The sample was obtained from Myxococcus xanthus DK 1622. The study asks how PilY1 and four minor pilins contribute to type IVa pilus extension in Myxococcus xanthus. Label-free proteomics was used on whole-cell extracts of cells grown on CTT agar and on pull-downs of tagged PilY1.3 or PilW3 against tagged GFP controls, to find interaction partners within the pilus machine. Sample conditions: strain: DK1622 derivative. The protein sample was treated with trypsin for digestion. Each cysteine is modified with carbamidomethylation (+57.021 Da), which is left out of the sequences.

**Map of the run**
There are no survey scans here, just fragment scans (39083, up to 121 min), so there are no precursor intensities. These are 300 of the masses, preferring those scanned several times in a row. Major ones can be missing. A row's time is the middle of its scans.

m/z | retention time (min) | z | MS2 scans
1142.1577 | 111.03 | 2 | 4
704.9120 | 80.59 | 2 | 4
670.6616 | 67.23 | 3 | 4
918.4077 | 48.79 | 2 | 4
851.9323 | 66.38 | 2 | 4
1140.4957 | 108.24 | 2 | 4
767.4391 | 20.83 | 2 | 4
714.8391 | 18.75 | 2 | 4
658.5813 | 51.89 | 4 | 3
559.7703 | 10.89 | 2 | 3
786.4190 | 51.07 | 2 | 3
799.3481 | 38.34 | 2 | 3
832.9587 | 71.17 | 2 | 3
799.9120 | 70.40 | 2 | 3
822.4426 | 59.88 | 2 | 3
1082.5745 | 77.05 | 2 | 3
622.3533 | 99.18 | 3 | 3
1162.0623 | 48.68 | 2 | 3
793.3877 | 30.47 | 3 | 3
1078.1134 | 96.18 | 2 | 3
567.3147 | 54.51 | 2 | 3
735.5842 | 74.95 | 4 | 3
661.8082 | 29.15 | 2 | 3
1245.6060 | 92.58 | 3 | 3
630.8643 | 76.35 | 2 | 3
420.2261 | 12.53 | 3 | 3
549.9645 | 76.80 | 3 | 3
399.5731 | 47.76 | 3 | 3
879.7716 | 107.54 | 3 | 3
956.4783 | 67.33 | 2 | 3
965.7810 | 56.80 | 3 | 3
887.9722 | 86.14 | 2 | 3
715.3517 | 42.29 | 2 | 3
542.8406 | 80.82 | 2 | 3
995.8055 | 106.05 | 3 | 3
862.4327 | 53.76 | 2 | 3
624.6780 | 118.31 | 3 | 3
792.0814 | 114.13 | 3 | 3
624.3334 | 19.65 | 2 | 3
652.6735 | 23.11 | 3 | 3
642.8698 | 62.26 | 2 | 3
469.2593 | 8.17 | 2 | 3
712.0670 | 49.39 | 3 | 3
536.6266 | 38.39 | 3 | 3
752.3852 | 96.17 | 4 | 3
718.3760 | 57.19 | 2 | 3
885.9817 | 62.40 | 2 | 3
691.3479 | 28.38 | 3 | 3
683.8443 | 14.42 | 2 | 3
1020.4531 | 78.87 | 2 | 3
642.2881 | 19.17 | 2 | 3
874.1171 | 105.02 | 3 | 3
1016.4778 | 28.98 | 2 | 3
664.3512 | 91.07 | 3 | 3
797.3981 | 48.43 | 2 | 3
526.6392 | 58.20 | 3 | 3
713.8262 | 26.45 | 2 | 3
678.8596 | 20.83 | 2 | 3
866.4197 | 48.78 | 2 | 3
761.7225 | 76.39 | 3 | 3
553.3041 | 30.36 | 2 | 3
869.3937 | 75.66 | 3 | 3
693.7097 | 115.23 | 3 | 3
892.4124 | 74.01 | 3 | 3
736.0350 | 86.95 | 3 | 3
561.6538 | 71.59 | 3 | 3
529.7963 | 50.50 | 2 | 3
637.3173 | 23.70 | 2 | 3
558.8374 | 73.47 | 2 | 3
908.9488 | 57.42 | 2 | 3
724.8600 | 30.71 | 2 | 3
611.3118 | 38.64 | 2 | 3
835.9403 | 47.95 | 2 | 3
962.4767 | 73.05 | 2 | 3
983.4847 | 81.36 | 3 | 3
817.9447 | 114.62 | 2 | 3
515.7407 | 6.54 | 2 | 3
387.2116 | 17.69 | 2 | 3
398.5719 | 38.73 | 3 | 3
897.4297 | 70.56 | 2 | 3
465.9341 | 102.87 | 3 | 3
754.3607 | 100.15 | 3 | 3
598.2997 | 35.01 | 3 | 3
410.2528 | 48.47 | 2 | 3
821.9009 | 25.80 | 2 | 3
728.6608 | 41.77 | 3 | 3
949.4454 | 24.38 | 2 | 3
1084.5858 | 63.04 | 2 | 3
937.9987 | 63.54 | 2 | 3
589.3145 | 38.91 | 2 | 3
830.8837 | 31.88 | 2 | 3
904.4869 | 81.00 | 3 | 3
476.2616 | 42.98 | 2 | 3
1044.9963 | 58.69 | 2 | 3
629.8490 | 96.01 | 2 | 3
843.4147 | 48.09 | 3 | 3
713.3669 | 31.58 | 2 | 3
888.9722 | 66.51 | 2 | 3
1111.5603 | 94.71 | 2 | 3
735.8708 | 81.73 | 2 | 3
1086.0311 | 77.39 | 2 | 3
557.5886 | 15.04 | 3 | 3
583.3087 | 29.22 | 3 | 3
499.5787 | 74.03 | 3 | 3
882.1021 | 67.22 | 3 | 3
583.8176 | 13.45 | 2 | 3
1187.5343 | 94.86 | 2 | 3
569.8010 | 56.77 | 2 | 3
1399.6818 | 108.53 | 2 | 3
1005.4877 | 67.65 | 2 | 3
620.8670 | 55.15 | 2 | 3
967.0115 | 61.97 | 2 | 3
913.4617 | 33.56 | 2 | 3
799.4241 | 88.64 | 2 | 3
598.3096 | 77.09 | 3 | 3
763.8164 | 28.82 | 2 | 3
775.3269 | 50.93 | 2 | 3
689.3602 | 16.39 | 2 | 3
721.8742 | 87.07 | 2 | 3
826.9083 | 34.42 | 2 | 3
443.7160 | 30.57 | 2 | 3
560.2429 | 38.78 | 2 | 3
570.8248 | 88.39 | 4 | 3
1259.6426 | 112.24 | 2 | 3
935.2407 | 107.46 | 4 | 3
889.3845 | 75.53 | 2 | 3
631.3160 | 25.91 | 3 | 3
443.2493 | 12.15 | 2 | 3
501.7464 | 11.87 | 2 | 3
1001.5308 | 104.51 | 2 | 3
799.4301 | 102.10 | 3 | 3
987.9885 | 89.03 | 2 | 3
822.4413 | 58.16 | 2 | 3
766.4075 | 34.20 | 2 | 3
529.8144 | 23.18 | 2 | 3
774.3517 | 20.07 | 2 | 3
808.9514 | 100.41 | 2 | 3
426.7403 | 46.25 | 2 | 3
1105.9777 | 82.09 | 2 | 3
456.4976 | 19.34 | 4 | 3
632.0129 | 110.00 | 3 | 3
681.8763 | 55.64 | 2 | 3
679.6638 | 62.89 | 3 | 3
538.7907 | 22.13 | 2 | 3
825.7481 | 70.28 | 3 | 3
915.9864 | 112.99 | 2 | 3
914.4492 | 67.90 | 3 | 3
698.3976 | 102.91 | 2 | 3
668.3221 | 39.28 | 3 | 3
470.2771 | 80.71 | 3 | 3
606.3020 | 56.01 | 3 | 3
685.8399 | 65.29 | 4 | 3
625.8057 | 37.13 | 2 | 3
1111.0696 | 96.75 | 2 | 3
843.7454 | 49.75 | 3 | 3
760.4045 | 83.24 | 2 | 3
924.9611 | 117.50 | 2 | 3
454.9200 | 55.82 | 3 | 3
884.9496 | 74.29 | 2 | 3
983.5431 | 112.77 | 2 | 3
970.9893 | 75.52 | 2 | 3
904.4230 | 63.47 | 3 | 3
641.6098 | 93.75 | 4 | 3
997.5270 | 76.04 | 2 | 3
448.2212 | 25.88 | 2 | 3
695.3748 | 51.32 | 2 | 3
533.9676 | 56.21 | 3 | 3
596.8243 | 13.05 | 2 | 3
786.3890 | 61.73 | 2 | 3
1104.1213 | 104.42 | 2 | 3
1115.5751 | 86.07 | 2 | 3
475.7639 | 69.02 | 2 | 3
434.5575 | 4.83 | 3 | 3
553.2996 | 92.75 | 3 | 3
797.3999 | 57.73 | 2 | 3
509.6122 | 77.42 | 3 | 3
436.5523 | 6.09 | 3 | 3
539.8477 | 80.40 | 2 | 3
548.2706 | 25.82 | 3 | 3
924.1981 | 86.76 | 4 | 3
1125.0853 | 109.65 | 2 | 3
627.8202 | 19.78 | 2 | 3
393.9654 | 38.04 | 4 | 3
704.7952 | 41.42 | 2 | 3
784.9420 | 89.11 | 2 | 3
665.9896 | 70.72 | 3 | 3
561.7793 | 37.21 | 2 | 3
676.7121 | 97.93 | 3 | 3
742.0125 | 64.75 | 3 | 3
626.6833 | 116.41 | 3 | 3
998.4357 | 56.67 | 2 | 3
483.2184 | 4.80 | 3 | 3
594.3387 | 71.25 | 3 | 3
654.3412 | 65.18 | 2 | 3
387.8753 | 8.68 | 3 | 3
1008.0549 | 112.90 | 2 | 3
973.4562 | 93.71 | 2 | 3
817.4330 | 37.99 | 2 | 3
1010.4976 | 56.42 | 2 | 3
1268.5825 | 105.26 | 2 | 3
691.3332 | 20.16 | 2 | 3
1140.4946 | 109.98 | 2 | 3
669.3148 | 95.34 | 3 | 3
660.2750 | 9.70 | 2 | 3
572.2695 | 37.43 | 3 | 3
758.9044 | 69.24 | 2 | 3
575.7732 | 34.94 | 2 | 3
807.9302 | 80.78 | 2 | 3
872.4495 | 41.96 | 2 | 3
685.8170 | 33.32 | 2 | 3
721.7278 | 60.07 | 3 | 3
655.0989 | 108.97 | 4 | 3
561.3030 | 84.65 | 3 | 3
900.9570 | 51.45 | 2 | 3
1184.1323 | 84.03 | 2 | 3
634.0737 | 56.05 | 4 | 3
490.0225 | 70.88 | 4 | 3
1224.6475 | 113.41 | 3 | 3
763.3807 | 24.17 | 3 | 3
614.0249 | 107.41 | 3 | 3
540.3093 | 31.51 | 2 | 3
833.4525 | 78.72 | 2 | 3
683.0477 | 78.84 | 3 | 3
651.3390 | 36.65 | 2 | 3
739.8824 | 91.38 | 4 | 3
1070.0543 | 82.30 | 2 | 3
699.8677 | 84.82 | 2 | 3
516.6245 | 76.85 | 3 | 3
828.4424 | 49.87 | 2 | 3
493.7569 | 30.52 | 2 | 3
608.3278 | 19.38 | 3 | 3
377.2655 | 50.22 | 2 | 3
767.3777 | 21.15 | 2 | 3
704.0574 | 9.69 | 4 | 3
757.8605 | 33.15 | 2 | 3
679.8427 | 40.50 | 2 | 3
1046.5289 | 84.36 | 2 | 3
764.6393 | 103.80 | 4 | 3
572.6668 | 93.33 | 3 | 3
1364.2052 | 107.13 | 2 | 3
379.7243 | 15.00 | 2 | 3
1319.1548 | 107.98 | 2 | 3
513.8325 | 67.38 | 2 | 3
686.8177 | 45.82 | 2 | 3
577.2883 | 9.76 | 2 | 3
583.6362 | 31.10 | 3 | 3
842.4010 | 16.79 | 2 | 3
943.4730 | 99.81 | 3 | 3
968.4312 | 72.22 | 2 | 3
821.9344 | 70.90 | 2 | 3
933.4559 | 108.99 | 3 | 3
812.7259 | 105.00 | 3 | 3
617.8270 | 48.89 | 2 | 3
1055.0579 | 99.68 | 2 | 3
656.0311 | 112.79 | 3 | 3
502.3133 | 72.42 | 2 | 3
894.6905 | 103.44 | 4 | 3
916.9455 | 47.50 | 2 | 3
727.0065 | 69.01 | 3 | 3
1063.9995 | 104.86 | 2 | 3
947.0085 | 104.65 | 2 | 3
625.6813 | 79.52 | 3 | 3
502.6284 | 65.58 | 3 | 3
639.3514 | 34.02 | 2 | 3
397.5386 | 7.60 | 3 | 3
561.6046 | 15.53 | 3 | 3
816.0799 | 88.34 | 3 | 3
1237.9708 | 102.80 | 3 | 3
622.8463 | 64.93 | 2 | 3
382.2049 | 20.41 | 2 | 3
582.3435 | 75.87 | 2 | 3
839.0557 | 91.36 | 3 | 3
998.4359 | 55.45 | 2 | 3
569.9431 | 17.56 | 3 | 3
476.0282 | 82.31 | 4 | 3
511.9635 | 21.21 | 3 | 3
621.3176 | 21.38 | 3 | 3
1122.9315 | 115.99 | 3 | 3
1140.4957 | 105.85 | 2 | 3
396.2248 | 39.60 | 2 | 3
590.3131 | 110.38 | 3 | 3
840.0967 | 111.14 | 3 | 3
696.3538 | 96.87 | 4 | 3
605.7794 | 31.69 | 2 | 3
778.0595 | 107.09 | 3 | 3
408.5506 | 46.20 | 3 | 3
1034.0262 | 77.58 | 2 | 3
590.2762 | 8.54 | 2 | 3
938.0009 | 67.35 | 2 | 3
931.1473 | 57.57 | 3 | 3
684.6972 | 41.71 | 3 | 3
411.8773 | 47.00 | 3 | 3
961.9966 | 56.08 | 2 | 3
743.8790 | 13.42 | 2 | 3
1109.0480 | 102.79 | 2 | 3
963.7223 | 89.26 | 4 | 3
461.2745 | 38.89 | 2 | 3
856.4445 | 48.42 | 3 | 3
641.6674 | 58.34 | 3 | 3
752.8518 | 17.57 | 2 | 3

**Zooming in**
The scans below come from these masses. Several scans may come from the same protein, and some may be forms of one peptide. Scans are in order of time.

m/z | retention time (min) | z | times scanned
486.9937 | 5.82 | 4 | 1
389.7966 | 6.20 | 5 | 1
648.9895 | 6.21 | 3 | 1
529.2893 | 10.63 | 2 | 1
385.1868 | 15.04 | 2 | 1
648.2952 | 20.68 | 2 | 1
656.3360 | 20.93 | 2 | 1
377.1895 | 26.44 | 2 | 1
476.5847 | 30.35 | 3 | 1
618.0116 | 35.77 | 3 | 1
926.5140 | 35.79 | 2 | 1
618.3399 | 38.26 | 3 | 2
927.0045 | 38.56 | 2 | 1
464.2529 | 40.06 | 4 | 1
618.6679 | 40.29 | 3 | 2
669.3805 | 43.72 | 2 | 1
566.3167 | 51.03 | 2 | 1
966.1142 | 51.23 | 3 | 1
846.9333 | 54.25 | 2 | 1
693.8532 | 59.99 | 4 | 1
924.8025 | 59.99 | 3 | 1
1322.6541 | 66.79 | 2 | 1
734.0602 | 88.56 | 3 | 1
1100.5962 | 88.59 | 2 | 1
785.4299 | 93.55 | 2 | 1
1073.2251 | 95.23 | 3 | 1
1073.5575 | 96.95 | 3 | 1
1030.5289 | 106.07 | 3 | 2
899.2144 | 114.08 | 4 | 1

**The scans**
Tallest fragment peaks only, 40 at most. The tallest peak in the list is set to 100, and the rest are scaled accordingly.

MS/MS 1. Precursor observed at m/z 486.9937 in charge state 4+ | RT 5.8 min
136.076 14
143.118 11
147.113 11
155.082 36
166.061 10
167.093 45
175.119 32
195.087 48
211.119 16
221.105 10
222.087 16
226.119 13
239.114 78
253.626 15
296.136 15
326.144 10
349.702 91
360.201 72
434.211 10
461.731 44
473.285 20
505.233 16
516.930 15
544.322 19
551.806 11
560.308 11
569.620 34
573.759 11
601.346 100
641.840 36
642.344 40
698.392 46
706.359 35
Proposed peptides:
  THGTHEYQRHPGAIGQR 99%
Assigned peaks:
136.076  imm. Y
155.082  int PG
167.093  int HG-28
175.119  y1
195.087  int HG
211.119  a2
221.105  b2-18
226.119  int PGA
239.114  b2
296.136  b3
349.702  y7(2+)
360.201  y3
461.731  y16(4+)
473.285  y4
516.930  y13(3+)
544.322  y5
551.806  y10-17(2+)
560.308  y10(2+)
569.620  y15(3+)
601.346  y6
641.840  y11(2+)
642.344  y11(2+) 13C
698.392  y7
706.359  y12(2+)

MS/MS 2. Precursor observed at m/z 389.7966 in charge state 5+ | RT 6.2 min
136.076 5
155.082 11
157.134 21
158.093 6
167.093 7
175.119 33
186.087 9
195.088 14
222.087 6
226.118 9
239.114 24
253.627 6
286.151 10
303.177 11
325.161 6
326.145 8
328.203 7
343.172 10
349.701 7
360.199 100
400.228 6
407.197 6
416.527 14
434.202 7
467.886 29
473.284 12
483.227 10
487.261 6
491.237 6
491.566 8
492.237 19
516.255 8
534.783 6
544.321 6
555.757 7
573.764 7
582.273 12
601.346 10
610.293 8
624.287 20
The same neutral mass as scan 1, at another charge and at about the same time. The peaks in common include that scan's b2, y1, y3, y4, y5, y6 and y7(2+).
Proposed peptides:
  THGTHEYQRHPGAIGQR 99%
Assigned peaks:
136.076  imm. Y
155.082  int PG
158.093  y1-17
167.093  int HG-28
175.119  y1
186.087  int GQ
195.088  int HG
226.118  int PGA
239.114  b2
286.151  y2-17
303.177  y2
343.172  y3-17
349.701  y7(2+)
360.199  y3
416.527  b10(3+)
467.886  b12(3+)
473.284  y4
491.566  b13(3+)
544.321  y5
555.757  b9(2+)
601.346  y6
624.287  b10(2+)

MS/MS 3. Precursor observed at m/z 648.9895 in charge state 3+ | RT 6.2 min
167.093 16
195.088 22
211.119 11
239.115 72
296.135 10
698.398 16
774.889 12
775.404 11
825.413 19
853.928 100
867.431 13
The same neutral mass as scan 1, at another charge and at about the same time. The peaks in common include that scan's b2, b3 and y7.
Proposed peptides:
  THGTHEYQRHPGAIGQR 90%
Assigned peaks:
167.093  int HG-28
195.088  int HG
211.119  a2
239.115  b2
296.135  b3
698.398  y7
774.889  y13(2+)
825.413  y14(2+)
853.928  y15(2+)

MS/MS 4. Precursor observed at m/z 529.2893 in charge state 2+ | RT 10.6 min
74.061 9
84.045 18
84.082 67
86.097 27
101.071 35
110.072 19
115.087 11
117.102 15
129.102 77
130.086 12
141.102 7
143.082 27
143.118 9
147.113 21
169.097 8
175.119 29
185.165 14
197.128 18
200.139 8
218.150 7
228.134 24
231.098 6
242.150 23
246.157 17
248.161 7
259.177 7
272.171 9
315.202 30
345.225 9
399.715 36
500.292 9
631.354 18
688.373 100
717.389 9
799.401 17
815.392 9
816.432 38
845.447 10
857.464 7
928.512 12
Proposed peptides:
  AAVQGGGTAVAR 99%
Assigned peaks:
74.061  imm. T
84.045  imm. Q-17
101.071  imm. Q
115.087  a2
143.082  b2
175.119  y1
242.150  b3
246.157  y2
345.225  y3
399.715  y9-18(2+)
631.354  y7
688.373  y8
799.401  y9-17
816.432  y9

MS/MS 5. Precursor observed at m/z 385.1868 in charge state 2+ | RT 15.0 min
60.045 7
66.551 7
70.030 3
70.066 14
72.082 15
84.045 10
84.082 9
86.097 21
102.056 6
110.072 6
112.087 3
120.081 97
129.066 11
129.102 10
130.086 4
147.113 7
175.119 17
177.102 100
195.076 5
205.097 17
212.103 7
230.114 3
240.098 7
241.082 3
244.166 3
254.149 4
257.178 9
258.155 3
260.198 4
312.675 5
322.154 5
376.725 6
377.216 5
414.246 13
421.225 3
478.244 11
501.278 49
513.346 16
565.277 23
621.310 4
Proposed peptides:
  GFSGVM[Oxidation]R 99%
Assigned peaks:
60.045  imm. S
72.082  imm. V
112.087  imm. R-17
120.081  imm. F
175.119  y1
177.102  a2
205.097  b2
258.155  y2-64
322.154  y2
414.246  y4-64
421.225  y3
478.244  y4
501.278  y5-64
565.277  y5

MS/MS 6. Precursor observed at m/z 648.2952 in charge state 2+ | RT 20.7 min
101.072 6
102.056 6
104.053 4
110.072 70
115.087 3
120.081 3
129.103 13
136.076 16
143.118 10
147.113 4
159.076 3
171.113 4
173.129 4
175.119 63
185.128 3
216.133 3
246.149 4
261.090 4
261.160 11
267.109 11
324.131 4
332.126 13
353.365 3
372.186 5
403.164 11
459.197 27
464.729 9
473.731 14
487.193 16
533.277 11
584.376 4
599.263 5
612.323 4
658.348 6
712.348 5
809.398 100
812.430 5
Proposed peptides:
  YGEHPLYCTR 99%
Assigned peaks:
102.056  imm. E
110.072  imm. H
136.076  imm. Y
175.119  y1
267.109  int EH
324.131  int GEH
332.126  b3-18
459.197  a4
464.729  y7-18(2+)
473.731  y7(2+)
487.193  b4
599.263  y4
712.348  y5
809.398  y6

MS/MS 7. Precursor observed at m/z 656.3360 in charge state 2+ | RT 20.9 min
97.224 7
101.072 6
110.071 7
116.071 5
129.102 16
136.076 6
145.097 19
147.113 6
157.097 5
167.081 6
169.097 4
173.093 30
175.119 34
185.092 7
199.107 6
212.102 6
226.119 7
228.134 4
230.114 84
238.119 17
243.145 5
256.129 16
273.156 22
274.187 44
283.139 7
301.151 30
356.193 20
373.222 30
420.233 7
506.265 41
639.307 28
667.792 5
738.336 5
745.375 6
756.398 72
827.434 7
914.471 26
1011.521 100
Proposed peptides:
  TAGAPSAPAQADVR 99%
Assigned peaks:
101.072  imm. Q
145.097  a2
157.097  int PS-28
167.081  int PS-18
169.097  int AP
173.093  b2
175.119  y1
185.092  int PS
212.102  b3-18
226.119  int GAP
230.114  b3
238.119  int APS-18
256.129  int APS
273.156  a4
274.187  y2
283.139  b4-18
301.151  b4
506.265  y10(2+)
756.398  y7
827.434  y8
914.471  y9
1011.521  y10

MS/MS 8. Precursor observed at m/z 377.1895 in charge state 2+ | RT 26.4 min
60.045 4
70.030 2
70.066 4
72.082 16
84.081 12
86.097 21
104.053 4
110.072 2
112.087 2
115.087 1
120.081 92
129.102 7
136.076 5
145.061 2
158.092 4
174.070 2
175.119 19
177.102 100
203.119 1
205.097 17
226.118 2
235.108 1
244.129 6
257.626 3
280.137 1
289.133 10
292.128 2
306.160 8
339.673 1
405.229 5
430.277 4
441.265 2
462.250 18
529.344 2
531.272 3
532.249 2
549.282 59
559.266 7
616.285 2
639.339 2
Against scan 5, this peptide measures about 15.99 Da lighter. Recurring here: that scan's b2 and y1. Shifted by that mass: scan 5's y2 to 306.160, y3 to 405.229, y4 to 462.250, y5 to 549.282.
Proposed peptides:
  GFSGVMR 99%
Assigned peaks:
60.045  imm. S
72.082  imm. V
104.053  imm. M
112.087  imm. R-17
120.081  imm. F
145.061  int SG
158.092  y1-17
175.119  y1
177.102  a2
205.097  b2
226.118  int SGV-18
235.108  int FS
244.129  int SGV
289.133  y2-17
292.128  b3
306.160  y2
339.673  y6-18(2+)
405.229  y3
462.250  y4
531.272  y5-18
549.282  y5

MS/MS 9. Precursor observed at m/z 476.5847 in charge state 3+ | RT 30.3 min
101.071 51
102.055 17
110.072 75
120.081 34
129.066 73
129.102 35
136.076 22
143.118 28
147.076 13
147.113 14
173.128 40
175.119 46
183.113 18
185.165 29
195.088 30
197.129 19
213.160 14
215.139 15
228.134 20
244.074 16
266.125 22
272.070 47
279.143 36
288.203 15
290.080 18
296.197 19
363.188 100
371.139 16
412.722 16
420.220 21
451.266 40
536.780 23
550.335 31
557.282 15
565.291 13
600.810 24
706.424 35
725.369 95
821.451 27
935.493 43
Proposed peptides:
  GAVAGHNDGVVYIR 99%
Assigned peaks:
101.071  a2
110.072  imm. H
129.066  b2
136.076  imm. Y
175.119  y1
195.088  int GH
228.134  b3
266.125  int AGH
288.203  y2
451.266  y3
536.780  y9(2+)
550.335  y4
565.291  y10(2+)
600.810  y11(2+)
706.424  y6
821.451  y7
935.493  y8

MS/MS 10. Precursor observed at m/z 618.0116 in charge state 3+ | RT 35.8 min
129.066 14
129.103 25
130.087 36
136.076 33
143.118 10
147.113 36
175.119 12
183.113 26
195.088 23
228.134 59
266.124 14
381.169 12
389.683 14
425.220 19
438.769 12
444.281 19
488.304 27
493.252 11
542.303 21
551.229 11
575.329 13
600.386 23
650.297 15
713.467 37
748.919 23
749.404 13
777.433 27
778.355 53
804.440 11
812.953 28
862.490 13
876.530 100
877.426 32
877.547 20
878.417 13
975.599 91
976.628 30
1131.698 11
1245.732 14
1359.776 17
Proposed peptides:
  GAVAGHNNGVVYIRPSIK 99%
Assigned peaks:
129.066  b2
129.103  y1-18
130.087  y1-17
136.076  imm. Y
147.113  y1
195.088  int GH
228.134  b3
266.124  int AGH
381.169  b9-17(2+)
389.683  b9(2+)
438.769  y7(2+)
444.281  y4
488.304  y8(2+)
493.252  b6
542.303  y15(3+)
575.329  y16(3+)
600.386  y5
713.467  y6
748.919  y13(2+)
777.433  y14(2+)
778.355  b9
804.440  y15-17(2+)
812.953  y15(2+)
862.490  y16(2+)
876.530  y7
877.426  b10
975.599  y8
1131.698  y10
1245.732  y11
1359.776  y12

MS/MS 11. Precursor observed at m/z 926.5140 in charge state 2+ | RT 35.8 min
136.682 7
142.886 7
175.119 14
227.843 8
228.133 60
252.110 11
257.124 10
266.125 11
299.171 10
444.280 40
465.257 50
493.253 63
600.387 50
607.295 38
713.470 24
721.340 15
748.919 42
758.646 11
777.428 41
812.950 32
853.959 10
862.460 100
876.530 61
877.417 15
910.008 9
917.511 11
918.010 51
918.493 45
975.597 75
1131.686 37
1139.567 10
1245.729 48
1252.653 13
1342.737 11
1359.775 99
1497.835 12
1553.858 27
The same neutral mass as scan 10, at another charge and at about the same time. Shared peaks include that scan's y7, y8, y10, y11, y12, y13(2+), y14(2+) and y15(2+).
Proposed peptides:
  GAVAGHNNGVVYIRPSIK 99%
Assigned peaks:
228.133  b3
252.110  int HN
266.125  int AGH
299.171  b4
444.280  y4
465.257  a6
493.253  b6
600.387  y5
607.295  b7
713.470  y6
721.340  b8
748.919  y13(2+)
777.428  y14(2+)
812.950  y15(2+)
853.959  y16-17(2+)
876.530  y7
877.417  b10
917.511  prec-18(2+)
918.010  prec-17(2+)
975.597  y8
1131.686  y10
1139.567  b12
1245.729  y11
1252.653  b13
1342.737  y12-17
1359.775  y12
1553.858  y14

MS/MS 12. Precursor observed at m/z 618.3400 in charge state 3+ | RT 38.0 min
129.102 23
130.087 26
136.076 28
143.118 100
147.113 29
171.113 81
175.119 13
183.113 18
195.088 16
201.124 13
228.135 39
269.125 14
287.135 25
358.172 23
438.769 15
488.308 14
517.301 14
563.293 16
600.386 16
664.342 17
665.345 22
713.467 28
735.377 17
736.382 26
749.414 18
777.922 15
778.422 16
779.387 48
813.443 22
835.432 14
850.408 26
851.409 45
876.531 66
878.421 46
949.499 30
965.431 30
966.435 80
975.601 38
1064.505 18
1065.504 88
Against scan 9, the neutral mass is about 425.27 Da heavier. Shared peaks include scan 9's b3. Moved by the same mass, divided by the ion's charge: scan 9's y1 to 600.386 (y5 here), y2 to 713.467 (y6 here), y3 to 876.531 (y7 here), y4 to 975.601 (y8 here), y9(2+) to 749.414 (y13(2+) here).
Proposed peptides:
  GAVAGHNDGVVYIRPSIK 90%
Assigned peaks:
129.102  y1-18
130.087  y1-17
136.076  imm. Y
147.113  y1
228.135  b3
438.769  y7(2+)
488.308  y8(2+)
600.386  y5
713.467  y6
749.414  y13(2+)
777.922  y14(2+)
778.422  y14(2+) 13C
813.443  y15(2+)
876.531  y7
878.421  b10
975.601  y8
Further peaks fit a co-eluting peptide: ASQAVFDAAVEK, charge 2, m/z 618.32; its peaks: b3 287.135, b4 358.172, y5 517.301, y9 949.499

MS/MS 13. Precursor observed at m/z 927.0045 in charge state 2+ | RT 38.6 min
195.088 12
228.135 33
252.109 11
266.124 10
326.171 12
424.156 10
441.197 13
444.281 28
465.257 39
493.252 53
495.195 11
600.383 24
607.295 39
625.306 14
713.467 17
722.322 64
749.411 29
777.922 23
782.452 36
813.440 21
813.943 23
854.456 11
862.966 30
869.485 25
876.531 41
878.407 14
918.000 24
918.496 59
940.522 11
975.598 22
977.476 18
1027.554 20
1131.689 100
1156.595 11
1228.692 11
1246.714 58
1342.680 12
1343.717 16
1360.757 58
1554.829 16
The same neutral mass as scan 12, at another charge. Shared peaks include that scan's b10, y5, y6, y7, y8, y13(2+), y14(2+) and y15(2+).
Proposed peptides:
  GAVAGHNDGVVYIRPSIK 99%
Assigned peaks:
195.088  int GH
228.135  b3
252.109  int HN
266.124  int AGH
424.156  int GHND
444.281  y4
465.257  a6
493.252  b6
600.383  y5
607.295  b7
713.467  y6
722.322  b8
749.411  y13(2+)
777.922  y14(2+)
813.440  y15(2+)
813.943  y15(2+) 13C
854.456  y16-17(2+)
876.531  y7
878.407  b10
918.000  prec-18(2+)
918.496  prec-17(2+)
975.598  y8
977.476  b11
1131.689  y10
1246.714  y11
1360.757  y12
1554.829  y14

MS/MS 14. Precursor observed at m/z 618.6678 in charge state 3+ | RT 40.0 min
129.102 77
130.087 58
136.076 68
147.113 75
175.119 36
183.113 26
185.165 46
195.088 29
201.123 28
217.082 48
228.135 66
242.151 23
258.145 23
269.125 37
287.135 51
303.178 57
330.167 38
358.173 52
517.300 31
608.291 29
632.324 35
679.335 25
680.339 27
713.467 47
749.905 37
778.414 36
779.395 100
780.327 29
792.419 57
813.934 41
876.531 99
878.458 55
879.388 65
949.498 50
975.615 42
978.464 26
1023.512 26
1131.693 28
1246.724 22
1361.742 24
Against scan 12, this peptide measures about 0.98 Da heavier. The peaks in common include scan 12's b3, y1, y6 and y7. Shifted by that mass, divided by the ion's charge: scan 12's b10 to 879.388, y13(2+) to 749.905, y14(2+) to 778.414, y15(2+) to 813.934.
Proposed peptides:
  GAVAGHN[Deamidated]DGVVYIRPSIK 98%
Assigned peaks:
129.102  y1-18
130.087  y1-17
136.076  imm. Y
147.113  y1
183.113  int SI-18
195.088  int GH
201.123  int SI
228.135  b3
242.151  int AVA
713.467  y6
749.905  y13(2+)
778.414  y14(2+)
780.327  b9
813.934  y15(2+)
876.531  y7
879.388  b10
978.464  b11
1131.693  y10
1246.724  y11
1361.742  y12

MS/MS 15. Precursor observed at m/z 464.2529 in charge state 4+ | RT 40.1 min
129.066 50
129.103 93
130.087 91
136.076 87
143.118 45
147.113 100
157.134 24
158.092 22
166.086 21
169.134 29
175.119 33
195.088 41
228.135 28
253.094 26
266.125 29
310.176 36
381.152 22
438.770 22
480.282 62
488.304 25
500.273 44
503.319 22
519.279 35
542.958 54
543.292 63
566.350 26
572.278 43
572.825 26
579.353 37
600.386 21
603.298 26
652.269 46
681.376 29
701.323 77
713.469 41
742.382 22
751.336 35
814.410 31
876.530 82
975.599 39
The same neutral mass as scan 14, at another charge and at about the same time. The peaks in common include scan 14's b3, y1, y6 and y7.
Proposed peptides:
  GAVAGHN[Deamidated]DGVVYIRPSIK 95%
Assigned peaks:
129.066  b2
129.103  y1-18
130.087  y1-17
136.076  imm. Y
147.113  y1
195.088  int GH
228.135  b3
253.094  int HN[Deamidated]
266.125  int AGH
381.152  int AGHN[Deamidated]
438.770  y7(2+)
488.304  y8(2+)
500.273  y13(3+)
519.279  y14(3+)
542.958  y15(3+)
543.292  y15(3+) 13C
566.350  y10(2+)
600.386  y5
681.376  y12(2+)
713.469  y6
876.530  y7
975.599  y8

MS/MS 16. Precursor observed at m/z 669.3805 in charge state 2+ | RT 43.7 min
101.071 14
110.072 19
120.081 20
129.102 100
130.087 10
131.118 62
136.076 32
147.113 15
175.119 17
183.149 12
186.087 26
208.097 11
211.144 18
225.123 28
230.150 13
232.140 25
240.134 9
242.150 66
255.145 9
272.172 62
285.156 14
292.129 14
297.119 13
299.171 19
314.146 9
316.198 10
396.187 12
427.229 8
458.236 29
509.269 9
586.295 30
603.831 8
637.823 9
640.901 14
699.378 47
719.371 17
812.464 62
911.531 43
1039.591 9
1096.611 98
Proposed peptides:
  LQGQVLLQGEPR 99%
Assigned peaks:
101.071  imm. Q
175.119  y1
186.087  int QG
225.123  b2-17
242.150  b2
255.145  y2-17
272.172  y2
285.156  int GQV
299.171  b3
314.146  int QGQ
427.229  b4
458.236  y4
509.269  b5-17
586.295  y5
603.831  y11-18(2+)
699.378  y6
812.464  y7
911.531  y8
1039.591  y9
1096.611  y10

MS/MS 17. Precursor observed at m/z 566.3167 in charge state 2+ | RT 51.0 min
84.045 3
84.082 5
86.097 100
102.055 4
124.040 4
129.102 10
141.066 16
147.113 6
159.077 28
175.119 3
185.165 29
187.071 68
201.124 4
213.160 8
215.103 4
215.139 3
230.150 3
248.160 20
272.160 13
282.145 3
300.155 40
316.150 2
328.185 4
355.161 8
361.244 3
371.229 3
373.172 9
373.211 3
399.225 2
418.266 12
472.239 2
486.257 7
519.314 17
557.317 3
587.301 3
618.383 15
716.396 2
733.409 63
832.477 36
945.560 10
Proposed peptides:
  GELVDVTGITK 99%
Assigned peaks:
84.045  imm. E-18
84.082  imm. K-17
86.097  imm. L/I
102.055  imm. E
129.102  y1-18
147.113  y1
159.077  a2
185.165  int LV-28
187.071  b2
201.124  int VT
213.160  int LV
215.103  int VD
215.139  int IT
230.150  y2-18
248.160  y2
272.160  a3
282.145  b3-18
300.155  b3
316.150  int DVT
328.185  int LVD
361.244  y3
371.229  a4
373.172  int DVTG
373.211  int TGIT
399.225  b4
418.266  y4
519.314  y5
618.383  y6
733.409  y7
832.477  y8
945.560  y9

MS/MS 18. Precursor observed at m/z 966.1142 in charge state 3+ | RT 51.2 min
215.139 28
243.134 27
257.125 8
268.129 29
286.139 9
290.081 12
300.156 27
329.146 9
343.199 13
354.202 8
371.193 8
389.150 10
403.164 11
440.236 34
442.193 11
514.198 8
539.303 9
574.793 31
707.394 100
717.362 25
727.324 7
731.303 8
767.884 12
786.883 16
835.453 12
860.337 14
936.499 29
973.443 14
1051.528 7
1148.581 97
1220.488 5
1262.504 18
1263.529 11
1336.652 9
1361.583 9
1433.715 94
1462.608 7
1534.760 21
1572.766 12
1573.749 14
Proposed peptides:
  LEGAAECELCEVTPSTPDTQPAVGAHR isolated at M+1 99%
Assigned peaks:
215.139  a2
243.134  b2
268.129  int TPS-18
286.139  int TPS
290.081  int EC
300.156  b3
329.146  int EGAA
343.199  a4
354.202  y7(2+)
371.193  b4
389.150  int CEV
403.164  int CEL
440.236  y4
442.193  int PDTQ
539.303  y5
574.793  y11(2+)
707.394  y7
717.362  y14(2+)
731.303  b7
767.884  y15(2+)
835.453  y8
936.499  y9
1051.528  y10
1148.581  y11
1262.504  b11
1336.652  y13
1361.583  b12
1433.715  y14
1462.608  b13
1534.760  y15

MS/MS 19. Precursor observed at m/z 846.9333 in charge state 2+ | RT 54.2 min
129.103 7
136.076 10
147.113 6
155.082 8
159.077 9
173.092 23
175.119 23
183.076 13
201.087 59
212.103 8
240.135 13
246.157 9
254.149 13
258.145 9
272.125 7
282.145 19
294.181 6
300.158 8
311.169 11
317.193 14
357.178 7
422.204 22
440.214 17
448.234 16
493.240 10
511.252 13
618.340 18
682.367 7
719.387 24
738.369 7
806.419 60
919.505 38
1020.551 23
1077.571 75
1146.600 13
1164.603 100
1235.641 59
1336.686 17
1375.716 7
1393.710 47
Proposed peptides:
  EAVGTASGTLSTGLMAAR 99%
Assigned peaks:
159.077  int GT
173.092  a2
175.119  y1
183.076  b2-18
201.087  b2
240.135  int VGT-18
246.157  y2
258.145  int VGT
282.145  b3-18
300.158  b3
317.193  y3
357.178  b4
440.214  b5-18
448.234  y4
511.252  b6-18
618.340  y6
719.387  y7
806.419  y8
919.505  y9
1020.551  y10
1077.571  y11
1146.600  y12-18
1164.603  y12
1235.641  y13
1336.686  y14
1393.710  y15

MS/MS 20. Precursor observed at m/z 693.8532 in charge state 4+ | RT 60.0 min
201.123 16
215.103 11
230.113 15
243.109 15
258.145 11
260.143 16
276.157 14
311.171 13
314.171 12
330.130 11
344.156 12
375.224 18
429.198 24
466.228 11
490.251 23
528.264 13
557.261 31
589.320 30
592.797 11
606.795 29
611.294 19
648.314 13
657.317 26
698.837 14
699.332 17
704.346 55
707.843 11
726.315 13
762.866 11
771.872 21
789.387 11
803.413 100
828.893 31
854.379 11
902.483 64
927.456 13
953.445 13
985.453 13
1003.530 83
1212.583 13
Proposed peptides:
  KMPGHYGVDQVTTQNLTVVDVDVEK 99%
Assigned peaks:
201.123  int VT
215.103  int VD
230.113  int TQ
243.109  int QN
258.145  y2-18
260.143  b2
276.157  y2
314.171  int VVD
330.130  int DVD
344.156  int TQN
375.224  y3
429.198  int VDVD
490.251  y4
557.261  b10(2+)
589.320  y5
606.795  b11(2+)
611.294  int PGHYGV
648.314  b12-18(2+)
657.317  b12(2+)
698.837  b13-18(2+)
699.332  b13-17(2+)
704.346  y6
707.843  b13(2+)
762.866  b14-18(2+)
771.872  b14(2+)
803.413  y7
828.893  b15(2+)
902.483  y8
985.453  b9
1003.530  y9
1212.583  b11

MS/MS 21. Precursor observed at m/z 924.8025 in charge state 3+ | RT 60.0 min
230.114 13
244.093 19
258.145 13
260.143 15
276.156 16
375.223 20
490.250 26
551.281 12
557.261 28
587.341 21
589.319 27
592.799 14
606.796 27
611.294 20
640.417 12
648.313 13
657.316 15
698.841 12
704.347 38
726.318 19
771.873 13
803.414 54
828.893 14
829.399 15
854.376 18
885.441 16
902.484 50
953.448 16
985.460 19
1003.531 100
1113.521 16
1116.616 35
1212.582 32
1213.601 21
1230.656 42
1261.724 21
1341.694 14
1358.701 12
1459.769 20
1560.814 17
The same neutral mass as scan 20, in a different charge state and at about the same time. Recurring here: scan 20's y2, y3, y4, y5, y6, y7, y8 and y9.
Proposed peptides:
  KMPGHYGVDQVTTQNLTVVDVDVEK 99%
Assigned peaks:
230.114  int TQ
244.093  int DQ
258.145  y2-18
260.143  b2
276.156  y2
375.223  y3
490.250  y4
551.281  b5
557.261  b10(2+)
589.319  y5
606.796  b11(2+)
611.294  int PGHYGV
648.313  b12-18(2+)
657.316  b12(2+)
698.841  b13-18(2+)
704.347  y6
771.873  b14(2+)
803.414  y7
828.893  b15(2+)
829.399  b15(2+) 13C
885.441  b16(2+)
902.484  y8
985.460  b9
1003.531  y9
1113.521  b10
1116.616  y10
1212.582  b11
1230.656  y11
1341.694  y12-17
1459.769  y13
1560.814  y14

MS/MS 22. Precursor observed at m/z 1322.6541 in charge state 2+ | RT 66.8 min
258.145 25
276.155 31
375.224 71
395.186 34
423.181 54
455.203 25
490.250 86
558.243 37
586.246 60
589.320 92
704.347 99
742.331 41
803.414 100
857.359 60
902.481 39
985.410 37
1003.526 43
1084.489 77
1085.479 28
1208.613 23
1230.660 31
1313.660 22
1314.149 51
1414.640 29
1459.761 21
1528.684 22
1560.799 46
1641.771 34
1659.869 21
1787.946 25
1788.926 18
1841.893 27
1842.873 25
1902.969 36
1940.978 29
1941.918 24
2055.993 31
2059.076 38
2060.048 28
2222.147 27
Compared with scan 20, the neutral mass is about 128.09 Da lighter. The peaks in common include scan 20's y2, y3, y4, y5, y6, y7, y8 and y9. Shifted by that mass: scan 20's b9 to 857.359 (b8 here), b11 to 1084.489 (b10 here).
Proposed peptides:
  MPGHYGVDQVTTQNLTVVDVDVEK 99%
Assigned peaks:
258.145  y2-18
276.155  y2
375.224  y3
395.186  a4
423.181  b4
455.203  int PGHY
490.250  y4
586.246  b5
589.320  y5
704.347  y6
742.331  b7
803.414  y7
857.359  b8
902.481  y8
985.410  b9
1003.526  y9
1084.489  b10
1208.613  y22(2+)
1230.660  y11
1313.660  prec-18(2+)
1314.149  prec-17(2+)
1414.640  b13
1459.761  y13
1528.684  b14
1560.799  y14
1641.771  b15
1659.869  y15
1787.946  y16
1841.893  b17
1902.969  y17
1940.978  b18
2055.993  b19
2059.076  y19
2222.147  y20

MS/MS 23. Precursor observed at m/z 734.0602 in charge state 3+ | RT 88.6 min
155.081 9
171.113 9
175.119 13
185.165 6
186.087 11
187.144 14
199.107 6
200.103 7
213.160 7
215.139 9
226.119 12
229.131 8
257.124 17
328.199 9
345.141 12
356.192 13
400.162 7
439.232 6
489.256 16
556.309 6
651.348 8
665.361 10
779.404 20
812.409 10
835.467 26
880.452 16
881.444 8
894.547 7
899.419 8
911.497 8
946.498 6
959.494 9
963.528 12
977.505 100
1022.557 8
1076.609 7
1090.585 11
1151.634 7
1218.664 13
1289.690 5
Proposed peptides:
  GAGAVSLAANVAQLPTGAVETFR 99%
Assigned peaks:
171.113  int AV
175.119  y1
186.087  b3
199.107  int PT
200.103  int AQ
229.131  a4
257.124  b4
328.199  a5
356.192  b5
489.256  y9(2+)
556.309  b7
651.348  y5
779.404  y7
880.452  y8
911.497  b11
959.494  y9-18
963.528  y19-18(2+)
977.505  y9
1090.585  y10
1289.690  y12

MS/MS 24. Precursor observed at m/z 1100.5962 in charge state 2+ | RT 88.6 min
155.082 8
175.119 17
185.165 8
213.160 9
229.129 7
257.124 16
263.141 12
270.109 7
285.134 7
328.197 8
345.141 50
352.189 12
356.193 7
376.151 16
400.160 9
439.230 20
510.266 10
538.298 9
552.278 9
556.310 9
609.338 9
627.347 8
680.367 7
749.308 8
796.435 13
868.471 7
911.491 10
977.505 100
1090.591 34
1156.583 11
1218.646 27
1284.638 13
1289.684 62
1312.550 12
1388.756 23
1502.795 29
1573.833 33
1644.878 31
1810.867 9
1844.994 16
The same neutral mass as scan 23, at another charge and at about the same time. The peaks in common include scan 23's b4, b5, b7, b11, y1, y9, y10 and y12.
Proposed peptides:
  GAGAVSLAANVAQLPTGAVETFR 90%
Assigned peaks:
175.119  y1
229.129  a4
257.124  b4
328.197  a5
356.193  b5
538.298  b7-18
552.278  y4
556.310  b7
609.338  b8-18
627.347  b8
680.367  b9-18
911.491  b11
977.505  y9
1090.591  y10
1218.646  y11
1289.684  y12
1388.756  y13
1502.795  y14
1573.833  y15
1644.878  y16
1844.994  y18

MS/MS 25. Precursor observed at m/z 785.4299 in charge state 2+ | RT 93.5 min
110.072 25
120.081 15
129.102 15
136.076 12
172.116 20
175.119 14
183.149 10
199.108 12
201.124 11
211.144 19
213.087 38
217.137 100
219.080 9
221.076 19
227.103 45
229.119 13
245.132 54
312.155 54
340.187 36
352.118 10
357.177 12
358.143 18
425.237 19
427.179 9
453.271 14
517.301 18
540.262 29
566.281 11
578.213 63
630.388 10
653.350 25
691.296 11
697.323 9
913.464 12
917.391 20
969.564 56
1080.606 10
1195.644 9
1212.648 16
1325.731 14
Proposed peptides:
  LVEELKPDRDLSR 40%
Assigned peaks:
175.119  y1
1080.606  b9
1195.644  b10

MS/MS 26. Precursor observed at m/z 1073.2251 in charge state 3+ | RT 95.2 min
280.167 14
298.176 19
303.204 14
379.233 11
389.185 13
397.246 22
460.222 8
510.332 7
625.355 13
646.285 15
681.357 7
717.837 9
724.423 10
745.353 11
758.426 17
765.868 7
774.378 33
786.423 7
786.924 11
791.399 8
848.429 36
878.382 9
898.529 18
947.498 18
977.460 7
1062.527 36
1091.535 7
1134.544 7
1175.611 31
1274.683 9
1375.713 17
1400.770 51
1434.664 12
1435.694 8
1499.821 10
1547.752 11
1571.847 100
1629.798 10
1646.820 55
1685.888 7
Proposed peptides:
  KIGMTQVFNDEGNLVPVTVIDVGTCQVVGK 90%
Assigned peaks:
280.167  int PVT-18
298.176  int PVT
303.204  y3
397.246  int VPVT
460.222  int MTQV
510.332  int PVTVI
625.355  int PVTVID
717.837  b13(2+)
758.426  b7
765.868  b14-17(2+)
774.378  b14(2+)
786.423  y15(2+)
786.924  y15(2+) 13C
791.399  y7
848.429  y8
947.498  y9
1062.527  y10
1134.544  b10
1175.611  y11
1274.683  y12
1375.713  y13
1434.664  b13
1547.752  b14
1571.847  y15
1629.798  b15-17
1646.820  b15

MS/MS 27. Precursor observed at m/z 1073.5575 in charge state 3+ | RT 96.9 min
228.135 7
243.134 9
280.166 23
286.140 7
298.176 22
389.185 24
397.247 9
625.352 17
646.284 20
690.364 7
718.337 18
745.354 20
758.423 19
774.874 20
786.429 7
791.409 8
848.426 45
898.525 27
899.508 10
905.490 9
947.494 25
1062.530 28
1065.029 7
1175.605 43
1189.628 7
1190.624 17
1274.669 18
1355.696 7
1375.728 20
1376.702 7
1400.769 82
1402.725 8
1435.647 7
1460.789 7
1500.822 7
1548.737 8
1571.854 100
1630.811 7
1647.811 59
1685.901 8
Proposed peptides:
  KIGMTQVFN[Deamidated]DEGNLVPVTVIDVGTCQVVGK 45%
  KIGMTQVFNDEGN[Deamidated]LVPVTVIDVGTCQVVGK 40%
Assigned peaks, assuming the first:
228.135  int QV
280.166  int PVT-18
298.176  int PVT
397.247  int VPVT
690.364  y6
718.337  b13(2+)
758.423  b7
774.874  b14(2+)
786.429  y15(2+)
791.409  y7
848.426  y8
905.490  b8
947.494  y9
1062.530  y10
1175.605  y11
1274.669  y12
1375.728  y13
1435.647  b13
1548.737  b14
1571.854  y15
1647.811  b15

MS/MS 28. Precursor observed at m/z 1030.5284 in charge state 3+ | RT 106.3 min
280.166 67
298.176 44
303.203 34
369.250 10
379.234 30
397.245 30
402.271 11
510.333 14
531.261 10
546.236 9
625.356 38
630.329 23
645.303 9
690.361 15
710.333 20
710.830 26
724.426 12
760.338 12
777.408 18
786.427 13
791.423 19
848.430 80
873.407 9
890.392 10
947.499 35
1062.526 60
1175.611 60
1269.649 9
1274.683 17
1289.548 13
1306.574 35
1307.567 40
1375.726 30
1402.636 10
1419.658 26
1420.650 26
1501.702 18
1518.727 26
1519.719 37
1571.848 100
Against scan 26, the neutral mass is about 128.09 Da lighter. The peaks in common include scan 26's y8, y9, y10, y11, y12, y13, y15 and y15(2+). Moved by the same mass: scan 26's b7 to 630.329 (b6 here), b13 to 1306.574 (b12 here), b14 to 1419.658 (b13 here), b15 to 1518.727 (b14 here).
Proposed peptides:
  IGMTQVFNDEGNLVPVTVIDVGTCQVVGK 99%
Assigned peaks:
280.166  int PVT-18
298.176  int PVT
303.203  y3
397.245  int VPVT
402.271  y4
531.261  b5
625.356  int PVTVID
630.329  b6
690.361  y6
786.427  y15(2+)
848.430  y8
947.499  y9
1062.526  y10
1175.611  y11
1274.683  y12
1289.548  b12-17
1306.574  b12
1307.567  b12 13C
1375.726  y13
1402.636  b13-17
1419.658  b13
1420.650  b13 13C
1501.702  b14-17
1518.727  b14
1519.719  b14 13C
1571.848  y15

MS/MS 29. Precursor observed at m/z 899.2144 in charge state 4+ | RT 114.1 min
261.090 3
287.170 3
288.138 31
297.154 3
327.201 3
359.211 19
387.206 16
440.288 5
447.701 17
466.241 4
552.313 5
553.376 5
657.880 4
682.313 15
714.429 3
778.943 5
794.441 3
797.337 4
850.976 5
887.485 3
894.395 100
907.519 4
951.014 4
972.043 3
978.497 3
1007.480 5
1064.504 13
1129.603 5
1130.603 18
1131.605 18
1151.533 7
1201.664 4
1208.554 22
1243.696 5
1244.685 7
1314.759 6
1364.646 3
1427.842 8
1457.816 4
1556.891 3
Proposed peptides: unidentified

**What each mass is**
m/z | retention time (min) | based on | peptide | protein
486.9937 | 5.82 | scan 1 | THGTHEYQRHPGAIGQR | rplC
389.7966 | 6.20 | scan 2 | THGTHEYQRHPGAIGQR | rplC
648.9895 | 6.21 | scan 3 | THGTHEYQRHPGAIGQR | rplC
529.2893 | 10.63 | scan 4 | AAVQGGGTAVAR | Uncharacterized protein (Q1DD36)
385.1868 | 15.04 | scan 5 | GFSGVM[Oxidation]R | rplC
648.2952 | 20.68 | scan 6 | YGEHPLYCTR | Class II glutamine amidotransferase domain protein (Q1D8Q8)
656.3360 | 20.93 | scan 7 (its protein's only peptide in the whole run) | TAGAPSAPAQADVR | Bacterial pre-peptidase C-terminal domain protein (Q1D086) (rests on one peptide)
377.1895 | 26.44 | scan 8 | GFSGVMR | rplC
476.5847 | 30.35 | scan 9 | GAVAGHNDGVVYIR | rplC (or a close relative)
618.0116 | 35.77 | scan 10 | GAVAGHNNGVVYIRPSIK | rplC
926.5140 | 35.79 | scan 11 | GAVAGHNNGVVYIRPSIK | rplC
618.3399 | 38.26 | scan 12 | GAVAGHNDGVVYIRPSIK | rplC (or a close relative)
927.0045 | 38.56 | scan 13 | GAVAGHNDGVVYIRPSIK | rplC (or a close relative)
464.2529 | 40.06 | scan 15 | GAVAGHN[Deamidated]DGVVYIRPSIK | rplC (or a close relative)
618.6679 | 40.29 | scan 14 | GAVAGHN[Deamidated]DGVVYIRPSIK | rplC (or a close relative)
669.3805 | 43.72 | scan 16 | LQGQVLLQGEPR | Class II glutamine amidotransferase domain protein (Q1D8Q8)
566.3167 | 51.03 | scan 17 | GELVDVTGITK | rplC
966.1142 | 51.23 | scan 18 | LEGAAECELCEVTPSTPDTQPAVGAHR isolated at M+1 | Class II glutamine amidotransferase domain protein (Q1D8Q8)
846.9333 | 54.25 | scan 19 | EAVGTASGTLSTGLMAAR | Uncharacterized protein (Q1DD36)
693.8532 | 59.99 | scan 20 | KMPGHYGVDQVTTQNLTVVDVDVEK | rplC
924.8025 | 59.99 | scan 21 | KMPGHYGVDQVTTQNLTVVDVDVEK | rplC
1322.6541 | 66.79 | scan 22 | MPGHYGVDQVTTQNLTVVDVDVEK | rplC
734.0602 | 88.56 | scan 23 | GAGAVSLAANVAQLPTGAVETFR | Uncharacterized protein (Q1DD36)
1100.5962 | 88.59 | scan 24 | GAGAVSLAANVAQLPTGAVETFR | Uncharacterized protein (Q1DD36)
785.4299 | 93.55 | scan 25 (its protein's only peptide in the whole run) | LVEELKPDRDLSR (only a guess) | Non-ribosomal peptide synthetase (Q1D6A0), if the peptide is right (rests on one peptide)
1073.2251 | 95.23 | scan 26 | KIGMTQVFNDEGNLVPVTVIDVGTCQVVGK | rplC
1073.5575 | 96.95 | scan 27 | KIGMTQVFN[Deamidated]DEGNLVPVTVIDVGTCQVVGK (site uncertain) | rplC
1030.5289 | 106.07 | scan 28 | IGMTQVFNDEGNLVPVTVIDVGTCQVVGK | rplC
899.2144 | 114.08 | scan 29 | unknown | -

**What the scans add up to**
- Scans 1, 2, 3, 5, 8, 9, 10, 11, 12, 13, 14, 15, 17, 20, 21, 22, 26, 27 and 28: 10 peptides of Large ribosomal subunit protein uL3 (rplC, Q1D706). These scans cover residues 8-37, 106-116, 119-125, 136-152, 163-187 and 194-211 of its 224 residues. 2 of the peptides could also come from a close relative.
- Scans 4, 19, 23 and 24: 3 peptides of Uncharacterized protein (MXAN_1177, Q1DD36). These scans cover residues 102-124, 140-157 and 237-248 of its 321 residues.
- Scans 6, 16 and 18: 3 peptides of Class II glutamine amidotransferase domain protein (MXAN_2748, Q1D8Q8). These scans cover residues 22-33 and 201-237 of its 277 residues.